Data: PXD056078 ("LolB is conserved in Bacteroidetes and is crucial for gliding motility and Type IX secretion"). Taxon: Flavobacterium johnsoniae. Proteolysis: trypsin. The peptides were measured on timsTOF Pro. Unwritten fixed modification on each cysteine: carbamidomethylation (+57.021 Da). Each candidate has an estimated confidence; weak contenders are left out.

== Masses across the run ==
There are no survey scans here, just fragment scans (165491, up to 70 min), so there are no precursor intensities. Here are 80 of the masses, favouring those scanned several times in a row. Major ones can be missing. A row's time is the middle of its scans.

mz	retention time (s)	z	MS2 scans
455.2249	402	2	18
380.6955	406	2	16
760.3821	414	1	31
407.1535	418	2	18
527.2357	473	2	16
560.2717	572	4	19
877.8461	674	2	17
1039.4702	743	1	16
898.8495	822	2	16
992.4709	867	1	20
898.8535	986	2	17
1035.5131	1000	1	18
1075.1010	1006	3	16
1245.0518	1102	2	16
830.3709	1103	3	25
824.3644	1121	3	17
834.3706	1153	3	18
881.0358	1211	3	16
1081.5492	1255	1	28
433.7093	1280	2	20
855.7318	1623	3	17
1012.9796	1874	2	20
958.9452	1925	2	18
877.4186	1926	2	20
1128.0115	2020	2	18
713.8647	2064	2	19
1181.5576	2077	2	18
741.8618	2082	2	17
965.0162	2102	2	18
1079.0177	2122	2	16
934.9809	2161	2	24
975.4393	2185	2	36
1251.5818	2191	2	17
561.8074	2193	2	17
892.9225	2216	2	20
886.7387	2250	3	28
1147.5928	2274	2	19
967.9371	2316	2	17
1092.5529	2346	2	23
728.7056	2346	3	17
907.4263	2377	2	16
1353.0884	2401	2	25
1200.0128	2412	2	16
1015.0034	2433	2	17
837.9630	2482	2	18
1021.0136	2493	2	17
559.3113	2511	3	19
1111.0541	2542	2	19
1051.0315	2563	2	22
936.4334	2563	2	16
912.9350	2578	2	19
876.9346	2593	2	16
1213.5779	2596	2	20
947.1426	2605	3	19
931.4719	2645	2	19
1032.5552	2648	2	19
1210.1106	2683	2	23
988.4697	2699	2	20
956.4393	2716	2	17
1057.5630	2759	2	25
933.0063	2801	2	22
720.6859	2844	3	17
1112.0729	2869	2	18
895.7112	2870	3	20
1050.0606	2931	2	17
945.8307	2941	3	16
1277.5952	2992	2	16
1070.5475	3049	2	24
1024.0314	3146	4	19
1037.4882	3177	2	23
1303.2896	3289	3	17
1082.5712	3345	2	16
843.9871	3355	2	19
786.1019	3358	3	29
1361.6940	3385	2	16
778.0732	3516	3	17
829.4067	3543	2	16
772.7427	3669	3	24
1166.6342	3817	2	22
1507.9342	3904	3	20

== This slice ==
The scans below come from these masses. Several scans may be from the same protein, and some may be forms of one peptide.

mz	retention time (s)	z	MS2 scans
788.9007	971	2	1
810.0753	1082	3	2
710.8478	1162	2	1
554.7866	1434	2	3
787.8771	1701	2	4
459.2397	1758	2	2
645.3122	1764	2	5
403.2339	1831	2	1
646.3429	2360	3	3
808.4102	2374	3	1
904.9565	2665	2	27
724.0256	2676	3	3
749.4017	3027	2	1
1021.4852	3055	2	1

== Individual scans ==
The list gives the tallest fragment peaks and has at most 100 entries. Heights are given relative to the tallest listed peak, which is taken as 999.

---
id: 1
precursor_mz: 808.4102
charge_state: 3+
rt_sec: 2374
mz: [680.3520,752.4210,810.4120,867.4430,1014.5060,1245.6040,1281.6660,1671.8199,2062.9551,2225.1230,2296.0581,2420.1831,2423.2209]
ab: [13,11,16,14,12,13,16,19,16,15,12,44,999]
Top hit: LSSTYKPNDKFQFDYDILTK
ID confidence: 90%
Competing matches: none
Source protein: Hypothetical lipoprotein (Fjoh_1485, A5FJV5)
Assignments:
680.35,b6
752.42,y6
867.44,y7
1014.51,y8
1281.67,b11
1671.82,b14
2062.96,b17

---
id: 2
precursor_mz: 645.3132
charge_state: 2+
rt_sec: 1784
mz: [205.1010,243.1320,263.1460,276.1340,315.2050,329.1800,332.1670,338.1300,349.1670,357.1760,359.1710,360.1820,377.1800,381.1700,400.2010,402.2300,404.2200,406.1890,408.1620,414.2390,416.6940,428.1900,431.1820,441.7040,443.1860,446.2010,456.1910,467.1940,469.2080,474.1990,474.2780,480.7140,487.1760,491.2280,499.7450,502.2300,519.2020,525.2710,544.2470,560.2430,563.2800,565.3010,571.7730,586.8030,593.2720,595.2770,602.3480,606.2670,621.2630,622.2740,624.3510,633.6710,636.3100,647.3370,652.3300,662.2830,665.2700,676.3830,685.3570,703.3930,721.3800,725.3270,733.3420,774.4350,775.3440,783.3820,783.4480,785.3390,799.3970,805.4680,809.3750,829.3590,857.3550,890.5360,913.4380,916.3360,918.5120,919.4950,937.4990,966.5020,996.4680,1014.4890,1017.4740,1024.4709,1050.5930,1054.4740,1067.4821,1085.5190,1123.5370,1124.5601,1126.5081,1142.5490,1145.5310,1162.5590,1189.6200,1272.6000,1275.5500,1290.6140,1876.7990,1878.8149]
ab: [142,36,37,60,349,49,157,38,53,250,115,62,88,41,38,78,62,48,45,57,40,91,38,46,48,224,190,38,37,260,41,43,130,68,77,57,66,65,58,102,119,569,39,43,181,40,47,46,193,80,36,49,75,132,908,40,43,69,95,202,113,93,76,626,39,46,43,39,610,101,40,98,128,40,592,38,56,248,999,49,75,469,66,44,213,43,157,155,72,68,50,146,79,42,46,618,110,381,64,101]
Top hit: FGATNFSYSPAK
ID confidence: 99%
Competing matches: none
Source protein: Hypothetical lipoprotein (Fjoh_1485, A5FJV5)
Assignments:
205.10,b2
276.13,b3
315.21,y3
359.17,b4-H2O
377.18,b4
400.20,y7²⁺
402.23,y4
474.20,b5-NH3
491.23,b5
565.30,y5
571.77,y11²⁺
621.26,b6-NH3
636.31,precursor-H2O²⁺
652.33,y6
725.33,b7
799.40,y7
913.44,y8
996.47,y9-H2O
1014.49,y9
1054.47,b10-H2O
1085.52,y10
1142.55,y11

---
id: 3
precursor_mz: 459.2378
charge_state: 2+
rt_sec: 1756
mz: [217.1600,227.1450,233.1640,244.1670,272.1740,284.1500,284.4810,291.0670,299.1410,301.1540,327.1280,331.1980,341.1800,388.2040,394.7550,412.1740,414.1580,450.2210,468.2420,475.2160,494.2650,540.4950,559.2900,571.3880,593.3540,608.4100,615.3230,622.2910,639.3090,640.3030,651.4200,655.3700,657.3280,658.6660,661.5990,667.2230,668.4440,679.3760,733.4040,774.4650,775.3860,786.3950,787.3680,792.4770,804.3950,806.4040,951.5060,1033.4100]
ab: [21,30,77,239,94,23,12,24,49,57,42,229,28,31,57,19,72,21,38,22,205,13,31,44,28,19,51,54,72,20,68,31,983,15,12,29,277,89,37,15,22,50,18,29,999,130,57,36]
Top hit: LFYYSPK
ID confidence: 90%
Competing matches: none
Source protein: Hypothetical lipoprotein (Fjoh_1485, A5FJV5)
Assignments:
233.16,a2
244.17,y2
331.20,y3
494.27,y4
639.31,y5-H2O
640.30,y5-NH3
657.33,y5
786.40,y6-H2O
787.37,y6-NH3
804.40,y6

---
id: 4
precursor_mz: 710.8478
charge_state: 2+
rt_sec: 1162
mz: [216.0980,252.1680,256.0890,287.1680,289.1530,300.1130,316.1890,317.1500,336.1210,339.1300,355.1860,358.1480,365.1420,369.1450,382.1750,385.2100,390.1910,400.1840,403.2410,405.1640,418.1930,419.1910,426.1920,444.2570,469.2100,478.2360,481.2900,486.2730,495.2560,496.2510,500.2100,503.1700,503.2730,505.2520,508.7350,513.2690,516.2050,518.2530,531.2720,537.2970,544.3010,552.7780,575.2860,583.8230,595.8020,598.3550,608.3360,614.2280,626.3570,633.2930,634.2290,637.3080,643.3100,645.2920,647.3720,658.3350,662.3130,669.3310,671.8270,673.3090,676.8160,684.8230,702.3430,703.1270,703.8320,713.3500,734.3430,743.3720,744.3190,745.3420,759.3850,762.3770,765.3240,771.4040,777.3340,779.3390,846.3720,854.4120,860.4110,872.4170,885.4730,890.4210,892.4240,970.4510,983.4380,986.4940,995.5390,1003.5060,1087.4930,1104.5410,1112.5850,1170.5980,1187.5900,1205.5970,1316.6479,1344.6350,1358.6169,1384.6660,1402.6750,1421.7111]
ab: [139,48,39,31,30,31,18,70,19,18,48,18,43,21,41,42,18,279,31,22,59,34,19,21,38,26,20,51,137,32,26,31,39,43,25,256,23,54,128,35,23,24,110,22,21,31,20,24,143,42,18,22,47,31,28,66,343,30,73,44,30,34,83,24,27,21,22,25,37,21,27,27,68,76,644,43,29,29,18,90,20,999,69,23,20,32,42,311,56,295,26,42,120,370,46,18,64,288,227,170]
Top hit: SQTTILDSGDQQK
ID confidence: 99%
Competing matches: none
Source protein: Hypothetical lipoprotein (Fjoh_1485, A5FJV5)
Assignments:
216.10,b2
289.15,a3
316.19,TTI internal
317.15,b3
400.18,b4-H2O
418.19,b4
513.27,b5-H2O
518.25,y4
531.27,b5
552.78,y10²⁺
575.29,y5
626.36,b6-H2O
645.29,y6-NH3
658.34,y12-H2O²⁺
662.31,y6
702.34,precursor-NH3²⁺
759.39,b7
777.33,y7
872.42,y8-H2O
890.42,y8
1003.51,y9
1104.54,y10
1187.59,y11-H2O
1205.60,y11
1316.65,y12-NH3

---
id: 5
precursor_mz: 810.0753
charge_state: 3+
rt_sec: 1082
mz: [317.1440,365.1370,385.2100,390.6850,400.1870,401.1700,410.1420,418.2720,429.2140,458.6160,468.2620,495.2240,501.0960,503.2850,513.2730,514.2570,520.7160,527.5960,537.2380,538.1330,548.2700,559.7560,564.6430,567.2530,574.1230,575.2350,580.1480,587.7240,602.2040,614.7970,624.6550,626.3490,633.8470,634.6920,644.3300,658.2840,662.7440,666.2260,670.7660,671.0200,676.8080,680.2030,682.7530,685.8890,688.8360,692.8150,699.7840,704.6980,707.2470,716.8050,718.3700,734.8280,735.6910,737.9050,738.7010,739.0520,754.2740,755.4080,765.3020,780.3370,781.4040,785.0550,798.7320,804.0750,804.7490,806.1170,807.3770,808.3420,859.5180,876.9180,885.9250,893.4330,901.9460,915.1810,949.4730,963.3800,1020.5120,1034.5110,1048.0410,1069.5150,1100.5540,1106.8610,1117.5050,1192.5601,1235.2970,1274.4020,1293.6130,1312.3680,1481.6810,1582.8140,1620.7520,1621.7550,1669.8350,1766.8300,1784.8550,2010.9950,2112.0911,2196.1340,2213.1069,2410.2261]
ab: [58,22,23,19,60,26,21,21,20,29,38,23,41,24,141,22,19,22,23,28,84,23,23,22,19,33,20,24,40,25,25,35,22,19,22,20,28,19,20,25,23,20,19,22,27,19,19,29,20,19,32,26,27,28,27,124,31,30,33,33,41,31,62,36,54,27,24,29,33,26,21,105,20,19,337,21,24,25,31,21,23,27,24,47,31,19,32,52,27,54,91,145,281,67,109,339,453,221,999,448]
Against scan 4, this peptide measures about 1007.52 Da heavier. Recurring here: that scan's b3. Moved by the same mass: scan 4's y5 to 1582.81 (y13 here), y6 to 1669.84 (y14 here), y7 to 1784.86 (y15 here), y9 to 2011.00 (y17 here), y10 to 2112.09 (y18 here).
Top hit: SQTTILDSGDQQKRDELTHQK
ID confidence: 99%
Competing matches: none
Source protein: Hypothetical lipoprotein (Fjoh_1485, A5FJV5)
Assignments:
317.14,b3
400.19,b4-H2O
401.17,b4-NH3
513.27,y4
514.26,b5-NH3
626.35,b6-H2O
704.70,y18³⁺
755.41,y6
804.08,precursor-H2O³⁺
893.43,b16-NH3²⁺
901.95,b16²⁺
949.47,y16²⁺
1048.04,y18-NH3²⁺
1582.81,y13
1669.84,y14
1766.83,y15-H2O
1784.86,y15
2011.00,y17
2112.09,y18
2213.11,y19

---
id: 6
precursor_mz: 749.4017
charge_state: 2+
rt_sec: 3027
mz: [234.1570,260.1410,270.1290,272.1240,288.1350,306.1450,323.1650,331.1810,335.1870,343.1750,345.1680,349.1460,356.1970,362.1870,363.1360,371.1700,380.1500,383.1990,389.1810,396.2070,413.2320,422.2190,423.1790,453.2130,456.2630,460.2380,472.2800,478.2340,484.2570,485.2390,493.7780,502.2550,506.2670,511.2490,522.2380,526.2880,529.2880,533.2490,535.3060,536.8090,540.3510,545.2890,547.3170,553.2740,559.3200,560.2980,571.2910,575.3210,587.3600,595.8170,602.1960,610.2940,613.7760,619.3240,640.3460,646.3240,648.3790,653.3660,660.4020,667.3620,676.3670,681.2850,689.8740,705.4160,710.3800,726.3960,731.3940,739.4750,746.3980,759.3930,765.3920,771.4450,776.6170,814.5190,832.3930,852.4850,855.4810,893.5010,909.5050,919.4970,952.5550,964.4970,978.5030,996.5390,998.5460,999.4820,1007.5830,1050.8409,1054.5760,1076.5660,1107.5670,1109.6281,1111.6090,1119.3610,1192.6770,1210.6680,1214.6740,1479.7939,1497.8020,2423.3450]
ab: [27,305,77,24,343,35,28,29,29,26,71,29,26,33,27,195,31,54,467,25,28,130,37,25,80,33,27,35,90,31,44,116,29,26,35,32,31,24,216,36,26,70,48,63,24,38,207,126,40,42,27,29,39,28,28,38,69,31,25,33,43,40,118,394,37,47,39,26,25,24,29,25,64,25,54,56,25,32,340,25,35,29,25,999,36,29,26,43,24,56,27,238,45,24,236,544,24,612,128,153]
Top hit: TWTISGFGILSTSK
ID confidence: 99%
Competing matches: none
Source protein: Hypothetical lipoprotein (Fjoh_1485, A5FJV5)
Assignments:
260.14,a2
270.13,b2-H2O
288.14,b2
335.19,y3
371.17,b3-H2O
389.18,b3
422.22,y4
484.26,b4-H2O
535.31,y5
571.29,b5-H2O
646.32,b6
689.87,y13-H2O²⁺
705.42,y7
832.39,b8-H2O
852.49,y8
909.51,y9
996.54,y10
1076.57,b10
1109.63,y11
1192.68,y12-H2O
1210.67,y12
1497.80,precursor

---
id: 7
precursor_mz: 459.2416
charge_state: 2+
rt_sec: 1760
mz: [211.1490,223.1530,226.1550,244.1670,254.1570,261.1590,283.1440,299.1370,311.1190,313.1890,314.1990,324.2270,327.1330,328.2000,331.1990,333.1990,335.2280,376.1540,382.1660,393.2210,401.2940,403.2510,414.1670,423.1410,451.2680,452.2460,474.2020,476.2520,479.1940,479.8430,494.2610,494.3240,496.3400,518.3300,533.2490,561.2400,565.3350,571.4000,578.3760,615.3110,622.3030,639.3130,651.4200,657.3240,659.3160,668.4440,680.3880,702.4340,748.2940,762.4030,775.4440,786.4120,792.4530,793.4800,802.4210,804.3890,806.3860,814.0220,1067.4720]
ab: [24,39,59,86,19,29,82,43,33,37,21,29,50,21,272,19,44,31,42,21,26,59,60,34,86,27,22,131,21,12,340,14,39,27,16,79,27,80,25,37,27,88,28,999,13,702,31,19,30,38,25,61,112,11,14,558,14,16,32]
The same precursor as scan 3 and at about the same time. The peaks in common include scan 3's y2, y3, y4, y5 and y6.
Top hit: LFYYSPK
ID confidence: 99%
Competing matches: none
Source protein: Hypothetical lipoprotein (Fjoh_1485, A5FJV5)
Assignments:
226.16,y2-H2O
244.17,y2
261.16,b2
299.14,YY-CO internal
313.19,y3-H2O
327.13,YY internal
331.20,y3
414.17,YYS internal
474.20,FYY internal
476.25,y4-H2O
494.26,y4
639.31,y5-H2O
657.32,y5
804.39,y6

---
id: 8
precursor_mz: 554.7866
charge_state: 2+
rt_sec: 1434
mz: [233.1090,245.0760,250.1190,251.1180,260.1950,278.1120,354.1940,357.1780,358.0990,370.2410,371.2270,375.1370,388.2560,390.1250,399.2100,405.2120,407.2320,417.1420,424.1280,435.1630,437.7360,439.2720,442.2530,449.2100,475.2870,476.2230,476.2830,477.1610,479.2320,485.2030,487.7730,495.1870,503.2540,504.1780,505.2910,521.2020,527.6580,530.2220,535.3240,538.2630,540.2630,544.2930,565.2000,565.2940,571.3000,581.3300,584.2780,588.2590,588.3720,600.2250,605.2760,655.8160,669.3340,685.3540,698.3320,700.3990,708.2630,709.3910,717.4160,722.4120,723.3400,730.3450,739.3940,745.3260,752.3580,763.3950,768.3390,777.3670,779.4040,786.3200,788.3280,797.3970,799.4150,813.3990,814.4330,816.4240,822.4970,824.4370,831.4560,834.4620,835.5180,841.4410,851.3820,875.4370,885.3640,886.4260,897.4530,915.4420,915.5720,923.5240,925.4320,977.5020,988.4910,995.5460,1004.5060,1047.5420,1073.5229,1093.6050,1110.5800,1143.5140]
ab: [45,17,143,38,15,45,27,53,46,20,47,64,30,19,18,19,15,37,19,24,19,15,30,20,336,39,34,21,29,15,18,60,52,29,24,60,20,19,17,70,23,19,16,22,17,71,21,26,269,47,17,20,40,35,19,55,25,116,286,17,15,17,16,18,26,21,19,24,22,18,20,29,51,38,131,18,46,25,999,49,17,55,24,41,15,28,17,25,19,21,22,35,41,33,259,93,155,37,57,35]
Top hit: NYNEISQLK
ID confidence: 99%
Competing matches: none
Source protein: Hypothetical lipoprotein (Fjoh_1485, A5FJV5)
Assignments:
250.12,a2
260.20,y2
278.11,b2
357.18,NEI internal
371.23,y3-NH3
388.26,y3
407.23,y7-H2O²⁺
475.29,y4
504.18,b4-NH3
521.20,b4
588.37,y5
717.42,y6
814.43,y7-NH3
831.46,y7
977.50,y8-NH3

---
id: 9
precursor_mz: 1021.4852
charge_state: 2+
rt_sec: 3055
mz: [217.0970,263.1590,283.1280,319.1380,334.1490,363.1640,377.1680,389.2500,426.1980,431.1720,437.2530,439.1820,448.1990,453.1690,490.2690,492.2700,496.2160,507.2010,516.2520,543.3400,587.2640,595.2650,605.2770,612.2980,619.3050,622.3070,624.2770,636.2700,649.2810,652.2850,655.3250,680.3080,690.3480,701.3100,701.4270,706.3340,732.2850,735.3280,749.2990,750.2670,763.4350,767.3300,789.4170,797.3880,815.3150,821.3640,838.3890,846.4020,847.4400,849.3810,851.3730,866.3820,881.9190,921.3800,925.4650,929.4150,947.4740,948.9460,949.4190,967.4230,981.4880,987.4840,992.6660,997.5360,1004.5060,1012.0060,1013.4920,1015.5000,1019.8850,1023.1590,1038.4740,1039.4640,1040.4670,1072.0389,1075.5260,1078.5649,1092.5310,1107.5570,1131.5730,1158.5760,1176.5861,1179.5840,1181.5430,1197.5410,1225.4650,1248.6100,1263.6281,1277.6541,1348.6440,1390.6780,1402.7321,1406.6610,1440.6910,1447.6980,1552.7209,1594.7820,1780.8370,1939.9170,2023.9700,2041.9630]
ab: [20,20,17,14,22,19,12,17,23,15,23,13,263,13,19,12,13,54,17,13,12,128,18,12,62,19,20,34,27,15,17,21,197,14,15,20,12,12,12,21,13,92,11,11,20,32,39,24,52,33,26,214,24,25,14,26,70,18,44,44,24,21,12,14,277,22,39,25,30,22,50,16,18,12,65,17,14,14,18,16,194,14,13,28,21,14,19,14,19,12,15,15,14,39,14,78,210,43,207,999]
Top hit: NFWFGDVTAGTGVAELDSR
ID confidence: 99%
Competing matches: none
Source protein: Hypothetical lipoprotein (Fjoh_1485, A5FJV5)
Assignments:
431.17,b3-NH3
448.20,b3
490.27,y4
595.27,b4
619.31,y5
652.29,b5
690.35,y6
749.30,b6-H2O
767.33,b6
789.42,y7
838.39,a7
866.38,b7
881.92,y17-H2O²⁺
947.47,y9
949.42,b8-H2O
967.42,b8
987.48,y10-NH3
1004.51,y10
1038.47,b9
1075.53,y11
1158.58,y12-H2O
1176.59,y12
1390.68,y14
1406.66,b14-NH3
1447.70,y15
1552.72,b15
1594.78,y16
1780.84,b17
2041.96,precursor

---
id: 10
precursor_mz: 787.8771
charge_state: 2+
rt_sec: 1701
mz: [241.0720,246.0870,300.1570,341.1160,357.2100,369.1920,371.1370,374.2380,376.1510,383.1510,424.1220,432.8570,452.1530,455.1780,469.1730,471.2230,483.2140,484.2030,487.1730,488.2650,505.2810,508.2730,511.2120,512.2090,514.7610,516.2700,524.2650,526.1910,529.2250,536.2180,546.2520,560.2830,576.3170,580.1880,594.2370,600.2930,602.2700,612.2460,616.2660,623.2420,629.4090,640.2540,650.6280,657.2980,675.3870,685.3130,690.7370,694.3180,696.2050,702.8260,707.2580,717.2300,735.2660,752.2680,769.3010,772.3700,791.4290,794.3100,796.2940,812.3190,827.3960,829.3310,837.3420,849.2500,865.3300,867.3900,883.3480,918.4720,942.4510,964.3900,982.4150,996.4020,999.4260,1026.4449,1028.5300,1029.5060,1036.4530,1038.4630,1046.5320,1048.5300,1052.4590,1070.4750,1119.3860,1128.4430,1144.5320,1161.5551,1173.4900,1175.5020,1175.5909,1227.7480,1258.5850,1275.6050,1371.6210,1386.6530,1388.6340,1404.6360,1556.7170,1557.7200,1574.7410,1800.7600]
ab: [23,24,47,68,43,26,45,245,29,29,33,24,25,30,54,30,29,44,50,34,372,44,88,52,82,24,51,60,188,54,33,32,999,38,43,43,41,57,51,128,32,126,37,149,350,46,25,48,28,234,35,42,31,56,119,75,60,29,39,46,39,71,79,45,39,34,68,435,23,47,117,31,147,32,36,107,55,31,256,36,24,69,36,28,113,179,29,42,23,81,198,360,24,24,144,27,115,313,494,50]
Top hit: GLENDQENVAMNIK
ID confidence: 99%
Competing matches: none
Source protein: Hypothetical lipoprotein (Fjoh_1485, A5FJV5)
Assignments:
300.16,b3
357.21,y3-NH3
374.24,y3
471.22,QENV internal
505.28,y4
511.21,b5-H2O
514.76,y9-H2O²⁺
529.23,b5
576.32,y5
640.25,b6-NH3
675.39,y6
694.32,y12-NH3²⁺
702.83,y12²⁺
769.30,b7-NH3
883.35,b8-NH3
918.47,y8
982.42,b9-NH3
1028.53,y9-H2O
1029.51,y9-NH3
1046.53,y9
1052.46,b10-H2O
1070.48,b10
1144.53,y10-NH3
1161.56,y10
1258.59,y11-NH3
1275.61,y11
1404.64,y12
1574.74,precursor

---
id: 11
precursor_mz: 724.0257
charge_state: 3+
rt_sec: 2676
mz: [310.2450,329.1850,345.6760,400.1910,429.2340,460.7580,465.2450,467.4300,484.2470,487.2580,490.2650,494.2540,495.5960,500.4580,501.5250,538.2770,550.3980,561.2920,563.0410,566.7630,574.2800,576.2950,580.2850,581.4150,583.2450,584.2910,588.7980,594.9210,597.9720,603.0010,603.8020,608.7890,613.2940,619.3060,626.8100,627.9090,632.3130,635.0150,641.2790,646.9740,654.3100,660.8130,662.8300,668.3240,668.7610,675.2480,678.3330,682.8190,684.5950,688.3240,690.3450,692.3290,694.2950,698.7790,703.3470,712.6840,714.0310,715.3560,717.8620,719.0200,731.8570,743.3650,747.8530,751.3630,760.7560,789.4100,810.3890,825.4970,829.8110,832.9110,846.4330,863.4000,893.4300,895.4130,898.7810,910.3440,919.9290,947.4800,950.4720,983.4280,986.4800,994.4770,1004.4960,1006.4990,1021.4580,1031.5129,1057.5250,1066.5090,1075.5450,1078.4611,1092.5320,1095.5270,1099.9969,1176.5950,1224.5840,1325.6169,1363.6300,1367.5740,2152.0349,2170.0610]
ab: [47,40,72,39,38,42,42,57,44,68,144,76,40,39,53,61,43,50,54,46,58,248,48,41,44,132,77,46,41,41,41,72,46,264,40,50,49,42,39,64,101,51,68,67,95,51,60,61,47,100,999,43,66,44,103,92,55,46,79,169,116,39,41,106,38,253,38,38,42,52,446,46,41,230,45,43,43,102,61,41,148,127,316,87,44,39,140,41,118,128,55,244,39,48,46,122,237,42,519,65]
Compared with scan 9, this peptide measures about 128.10 Da heavier. Shared peaks include that scan's y4, y5, y6, y7, y9, y10, y11 and y12. Moved by the same mass: scan 9's b3 to 576.30 (b4 here), b6 to 895.41 (b7 here), b7 to 994.48 (b8 here), b8 to 1095.53 (b9 here).
Top hit: KNFWFGDVTAGTGVAELDSR
ID confidence: 99%
Competing matches: none
Source protein: Hypothetical lipoprotein (Fjoh_1485, A5FJV5)
Assignments:
329.19,VTAG internal
345.68,y6²⁺
465.25,y9-H2O²⁺
490.27,y4
538.28,y11²⁺
576.30,b4
580.29,y12-NH3²⁺
588.80,y12²⁺
619.31,y5
654.31,b12-NH3²⁺
662.83,b12²⁺
682.82,b13-NH3²⁺
690.35,y6
715.36,y15-H2O²⁺
731.86,b14-H2O²⁺
789.41,y7
846.43,y8
895.41,b7
947.48,y9
986.48,y10-H2O
994.48,b8
1004.50,y10
1057.53,y11-H2O
1075.55,y11
1095.53,b9
1176.60,y12
1363.63,b13-H2O
2170.06,precursor

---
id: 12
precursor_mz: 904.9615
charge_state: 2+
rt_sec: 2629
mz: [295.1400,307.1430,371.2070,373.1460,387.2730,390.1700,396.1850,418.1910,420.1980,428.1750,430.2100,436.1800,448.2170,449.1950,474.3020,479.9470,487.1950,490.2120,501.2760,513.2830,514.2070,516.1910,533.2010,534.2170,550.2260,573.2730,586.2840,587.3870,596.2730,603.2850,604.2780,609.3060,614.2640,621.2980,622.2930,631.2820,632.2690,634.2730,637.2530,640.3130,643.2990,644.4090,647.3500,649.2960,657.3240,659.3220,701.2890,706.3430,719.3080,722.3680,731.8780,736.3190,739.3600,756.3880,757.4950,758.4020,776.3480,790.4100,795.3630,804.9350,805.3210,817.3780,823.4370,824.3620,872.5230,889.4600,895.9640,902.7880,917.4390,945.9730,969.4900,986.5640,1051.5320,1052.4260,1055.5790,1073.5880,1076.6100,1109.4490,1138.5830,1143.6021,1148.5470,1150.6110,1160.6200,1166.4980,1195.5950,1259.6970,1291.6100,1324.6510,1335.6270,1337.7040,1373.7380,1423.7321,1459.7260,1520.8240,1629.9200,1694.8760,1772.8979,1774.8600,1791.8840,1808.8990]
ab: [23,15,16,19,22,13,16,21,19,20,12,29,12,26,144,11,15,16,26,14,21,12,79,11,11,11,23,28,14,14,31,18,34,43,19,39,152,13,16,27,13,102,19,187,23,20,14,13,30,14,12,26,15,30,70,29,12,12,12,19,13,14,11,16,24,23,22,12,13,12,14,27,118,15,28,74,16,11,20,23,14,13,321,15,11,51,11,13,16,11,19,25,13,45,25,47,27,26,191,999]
Top hit: GGSSFNVSSNDLGISVLR
ID confidence: 99%
Competing matches: none
Source protein: Hypothetical lipoprotein (Fjoh_1485, A5FJV5)
Assignments:
387.27,y3
436.18,b5
448.22,SFNV internal
474.30,y4
533.20,b6-NH3
550.23,b6
587.39,y5
621.30,a7
631.28,b7-H2O
632.27,b7-NH3
644.41,y6
649.30,b7
719.31,b8-NH3
736.32,b8
757.50,y7
872.52,y8
895.96,precursor-H2O²⁺
986.56,y9
1052.43,b11
1055.58,y10-H2O
1073.59,y10
1143.60,y11-NH3
1160.62,y11
1259.70,y12
1335.63,b14
1373.74,y13
1520.82,y14
1694.88,y16

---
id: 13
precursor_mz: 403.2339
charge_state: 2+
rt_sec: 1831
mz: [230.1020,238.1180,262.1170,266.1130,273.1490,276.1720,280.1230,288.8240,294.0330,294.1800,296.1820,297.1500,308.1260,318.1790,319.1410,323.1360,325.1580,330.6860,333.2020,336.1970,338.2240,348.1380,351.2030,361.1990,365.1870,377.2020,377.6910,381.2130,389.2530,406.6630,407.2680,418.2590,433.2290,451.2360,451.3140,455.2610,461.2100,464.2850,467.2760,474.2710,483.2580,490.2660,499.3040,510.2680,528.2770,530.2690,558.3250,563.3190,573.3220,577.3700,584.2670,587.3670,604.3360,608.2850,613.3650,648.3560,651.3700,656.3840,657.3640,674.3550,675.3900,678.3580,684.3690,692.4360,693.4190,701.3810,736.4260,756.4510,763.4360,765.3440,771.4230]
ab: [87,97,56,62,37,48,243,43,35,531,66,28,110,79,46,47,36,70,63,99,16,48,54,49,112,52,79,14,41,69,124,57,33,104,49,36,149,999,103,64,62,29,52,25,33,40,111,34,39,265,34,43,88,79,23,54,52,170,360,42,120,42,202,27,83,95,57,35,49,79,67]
Top hit: NNLGLFK
ID confidence: 60%
Competing matches: none
Source protein: Hypothetical lipoprotein (Fjoh_1485, A5FJV5), if the peptide is right
Assignments:
276.17,y2-H2O
294.18,y2
318.18,GLF internal
389.25,y3-H2O
407.27,y3
464.29,y4
577.37,y5

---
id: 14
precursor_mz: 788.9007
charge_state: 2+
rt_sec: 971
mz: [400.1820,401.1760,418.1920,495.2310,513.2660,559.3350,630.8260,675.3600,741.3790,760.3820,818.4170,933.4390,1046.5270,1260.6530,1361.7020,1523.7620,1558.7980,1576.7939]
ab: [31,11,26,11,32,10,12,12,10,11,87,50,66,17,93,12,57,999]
Relative to scan 4, this peptide measures about 156.11 Da heavier. Recurring here: scan 4's b4. Shifted by that mass, divided by the ion's charge: that scan's y6 to 818.42 (y7 here), y7 to 933.44 (y8 here), y8 to 1046.53 (y9 here), y10 to 1260.65 (y11 here), y10²⁺ to 630.83 (y11²⁺ here).
Top hit: SQTTILDSGDQQKR
ID confidence: 99%
Competing matches: none
Source protein: Hypothetical lipoprotein (Fjoh_1485, A5FJV5)
Assignments:
400.18,b4-H2O
418.19,b4
513.27,b5-H2O
559.34,y4
630.83,y11²⁺
741.38,b7-H2O
818.42,y7
933.44,y8
1046.53,y9
1260.65,y11
1361.70,y12
1576.79,precursor

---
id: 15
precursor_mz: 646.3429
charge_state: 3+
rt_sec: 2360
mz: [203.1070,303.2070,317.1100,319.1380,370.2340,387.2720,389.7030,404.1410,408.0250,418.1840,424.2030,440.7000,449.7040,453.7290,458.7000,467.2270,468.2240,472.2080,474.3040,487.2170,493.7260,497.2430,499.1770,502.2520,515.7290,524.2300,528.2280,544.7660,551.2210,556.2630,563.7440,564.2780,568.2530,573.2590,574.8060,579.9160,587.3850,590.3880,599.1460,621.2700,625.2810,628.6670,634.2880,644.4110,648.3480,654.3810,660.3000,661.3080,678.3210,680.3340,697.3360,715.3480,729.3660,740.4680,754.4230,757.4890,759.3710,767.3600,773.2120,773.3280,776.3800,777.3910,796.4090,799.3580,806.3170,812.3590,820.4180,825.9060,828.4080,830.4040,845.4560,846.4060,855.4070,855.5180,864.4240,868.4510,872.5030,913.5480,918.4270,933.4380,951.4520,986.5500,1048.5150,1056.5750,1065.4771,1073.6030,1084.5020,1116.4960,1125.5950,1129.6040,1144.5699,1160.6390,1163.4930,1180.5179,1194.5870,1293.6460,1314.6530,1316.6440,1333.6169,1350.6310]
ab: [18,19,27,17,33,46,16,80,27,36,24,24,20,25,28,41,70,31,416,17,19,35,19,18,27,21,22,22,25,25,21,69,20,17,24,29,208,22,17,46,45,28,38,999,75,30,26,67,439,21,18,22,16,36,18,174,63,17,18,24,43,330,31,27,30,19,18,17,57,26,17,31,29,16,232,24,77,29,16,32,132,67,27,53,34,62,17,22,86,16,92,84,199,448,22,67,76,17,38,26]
Against scan 12, the neutral mass is about 128.10 Da heavier. Shared peaks include scan 12's y3, y4, y5, y6, y7, y9, y10 and y11. Moved by the same mass: scan 12's b5 to 564.28 (b6 here), b6 to 678.32 (b7 here), b7 to 777.39 (b8 here), b8 to 864.42 (b9 here), b11 to 1180.52 (b12 here).
Top hit: KGGSSFNVSSNDLGISVLR
ID confidence: 99%
Competing matches: none
Source protein: Hypothetical lipoprotein (Fjoh_1485, A5FJV5)
Assignments:
317.11,SND internal
387.27,y3
404.14,SSND internal
424.20,b9-NH3²⁺
467.23,b10-H2O²⁺
474.30,y4
564.28,b6
587.39,y5
644.41,y6
660.30,b7-H2O
678.32,b7
740.47,y7-NH3
757.49,y7
759.37,b8-H2O
767.36,b16-NH3²⁺
777.39,b8
846.41,b9-H2O
864.42,b9
933.44,b10-H2O
951.45,b10
986.55,y9
1056.58,y10-NH3
1073.60,y10
1160.64,y11
1163.49,b12-NH3
1180.52,b12
1333.62,b14-NH3
1350.63,b14

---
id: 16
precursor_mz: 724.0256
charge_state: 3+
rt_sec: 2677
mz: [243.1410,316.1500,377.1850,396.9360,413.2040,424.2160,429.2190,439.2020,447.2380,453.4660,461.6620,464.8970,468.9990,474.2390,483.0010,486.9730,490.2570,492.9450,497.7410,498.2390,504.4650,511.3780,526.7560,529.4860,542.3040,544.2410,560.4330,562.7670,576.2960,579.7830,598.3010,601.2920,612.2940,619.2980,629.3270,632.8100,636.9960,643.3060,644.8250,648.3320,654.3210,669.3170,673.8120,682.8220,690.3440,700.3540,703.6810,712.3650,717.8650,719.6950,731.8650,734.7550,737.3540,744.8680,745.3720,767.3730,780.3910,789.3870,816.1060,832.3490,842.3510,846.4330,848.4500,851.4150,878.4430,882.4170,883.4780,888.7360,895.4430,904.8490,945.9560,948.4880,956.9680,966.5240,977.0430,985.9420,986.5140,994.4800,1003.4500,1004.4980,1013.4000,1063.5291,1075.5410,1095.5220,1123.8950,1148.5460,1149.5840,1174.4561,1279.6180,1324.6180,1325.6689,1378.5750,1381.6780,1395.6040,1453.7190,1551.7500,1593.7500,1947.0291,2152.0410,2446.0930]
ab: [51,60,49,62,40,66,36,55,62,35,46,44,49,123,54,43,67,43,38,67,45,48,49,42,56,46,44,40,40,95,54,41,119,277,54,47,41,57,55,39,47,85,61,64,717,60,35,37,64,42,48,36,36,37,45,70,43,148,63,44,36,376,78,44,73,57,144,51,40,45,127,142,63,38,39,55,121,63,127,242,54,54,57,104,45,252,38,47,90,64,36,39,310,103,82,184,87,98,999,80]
Same precursor as scan 11 and at about the same time. Recurring here: that scan's b8, b9, y4, y5, y6, y8, y10 and y11.
Top hit: KNFWFGDVTAGTGVAELDSR
ID confidence: 99%
Competing matches: none
Source protein: Hypothetical lipoprotein (Fjoh_1485, A5FJV5)
Assignments:
243.14,b2
316.15,DVT internal
377.19,y3
439.20,b7-H2O²⁺
474.24,y9²⁺
490.26,y4
497.74,b8²⁺
576.30,b4
579.78,y12-H2O²⁺
601.29,y5-H2O
612.29,b11²⁺
619.30,y5
629.33,y13-H2O²⁺
643.31,y18³⁺
682.82,b13-NH3²⁺
690.34,y6
731.87,b14-H2O²⁺
767.37,b15-H2O²⁺
780.39,b6
789.39,y16-NH3²⁺
846.43,y8
882.42,y17-NH3²⁺
945.96,b18-H2O²⁺
994.48,b8
1004.50,y10
1075.54,y11
1095.52,b9
1148.55,b10-H2O
1324.62,b12
1381.68,b13
1551.75,b15

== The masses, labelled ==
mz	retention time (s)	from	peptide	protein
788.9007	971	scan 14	SQTTILDSGDQQKR	Hypothetical lipoprotein (A5FJV5)
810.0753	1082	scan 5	SQTTILDSGDQQKRDELTHQK	Hypothetical lipoprotein (A5FJV5)
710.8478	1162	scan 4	SQTTILDSGDQQK	Hypothetical lipoprotein (A5FJV5)
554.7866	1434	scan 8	NYNEISQLK	Hypothetical lipoprotein (A5FJV5)
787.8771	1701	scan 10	GLENDQENVAMNIK	Hypothetical lipoprotein (A5FJV5)
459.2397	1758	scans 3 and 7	LFYYSPK	Hypothetical lipoprotein (A5FJV5)
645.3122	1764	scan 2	FGATNFSYSPAK	Hypothetical lipoprotein (A5FJV5)
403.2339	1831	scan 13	NNLGLFK (uncertain)	Hypothetical lipoprotein (A5FJV5), if the peptide is right
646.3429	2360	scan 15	KGGSSFNVSSNDLGISVLR	Hypothetical lipoprotein (A5FJV5)
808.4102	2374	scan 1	LSSTYKPNDKFQFDYDILTK	Hypothetical lipoprotein (A5FJV5)
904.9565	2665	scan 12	GGSSFNVSSNDLGISVLR	Hypothetical lipoprotein (A5FJV5)
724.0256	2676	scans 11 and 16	KNFWFGDVTAGTGVAELDSR	Hypothetical lipoprotein (A5FJV5)
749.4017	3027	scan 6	TWTISGFGILSTSK	Hypothetical lipoprotein (A5FJV5)
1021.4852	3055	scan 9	NFWFGDVTAGTGVAELDSR	Hypothetical lipoprotein (A5FJV5)

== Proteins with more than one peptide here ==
- Scans 1, 2, 3, 4, 5, 6, 7, 8, 9, 10, 11, 12, 14, 15 and 16: 13 peptides of Hypothetical lipoprotein (Fjoh_1485, A5FJV5). These scans cover residues 201-223, 229-248, 255-261, 296-314, 325-350, 357-377 and 385-404 of its 895 residues. Scan 13 may belong here too.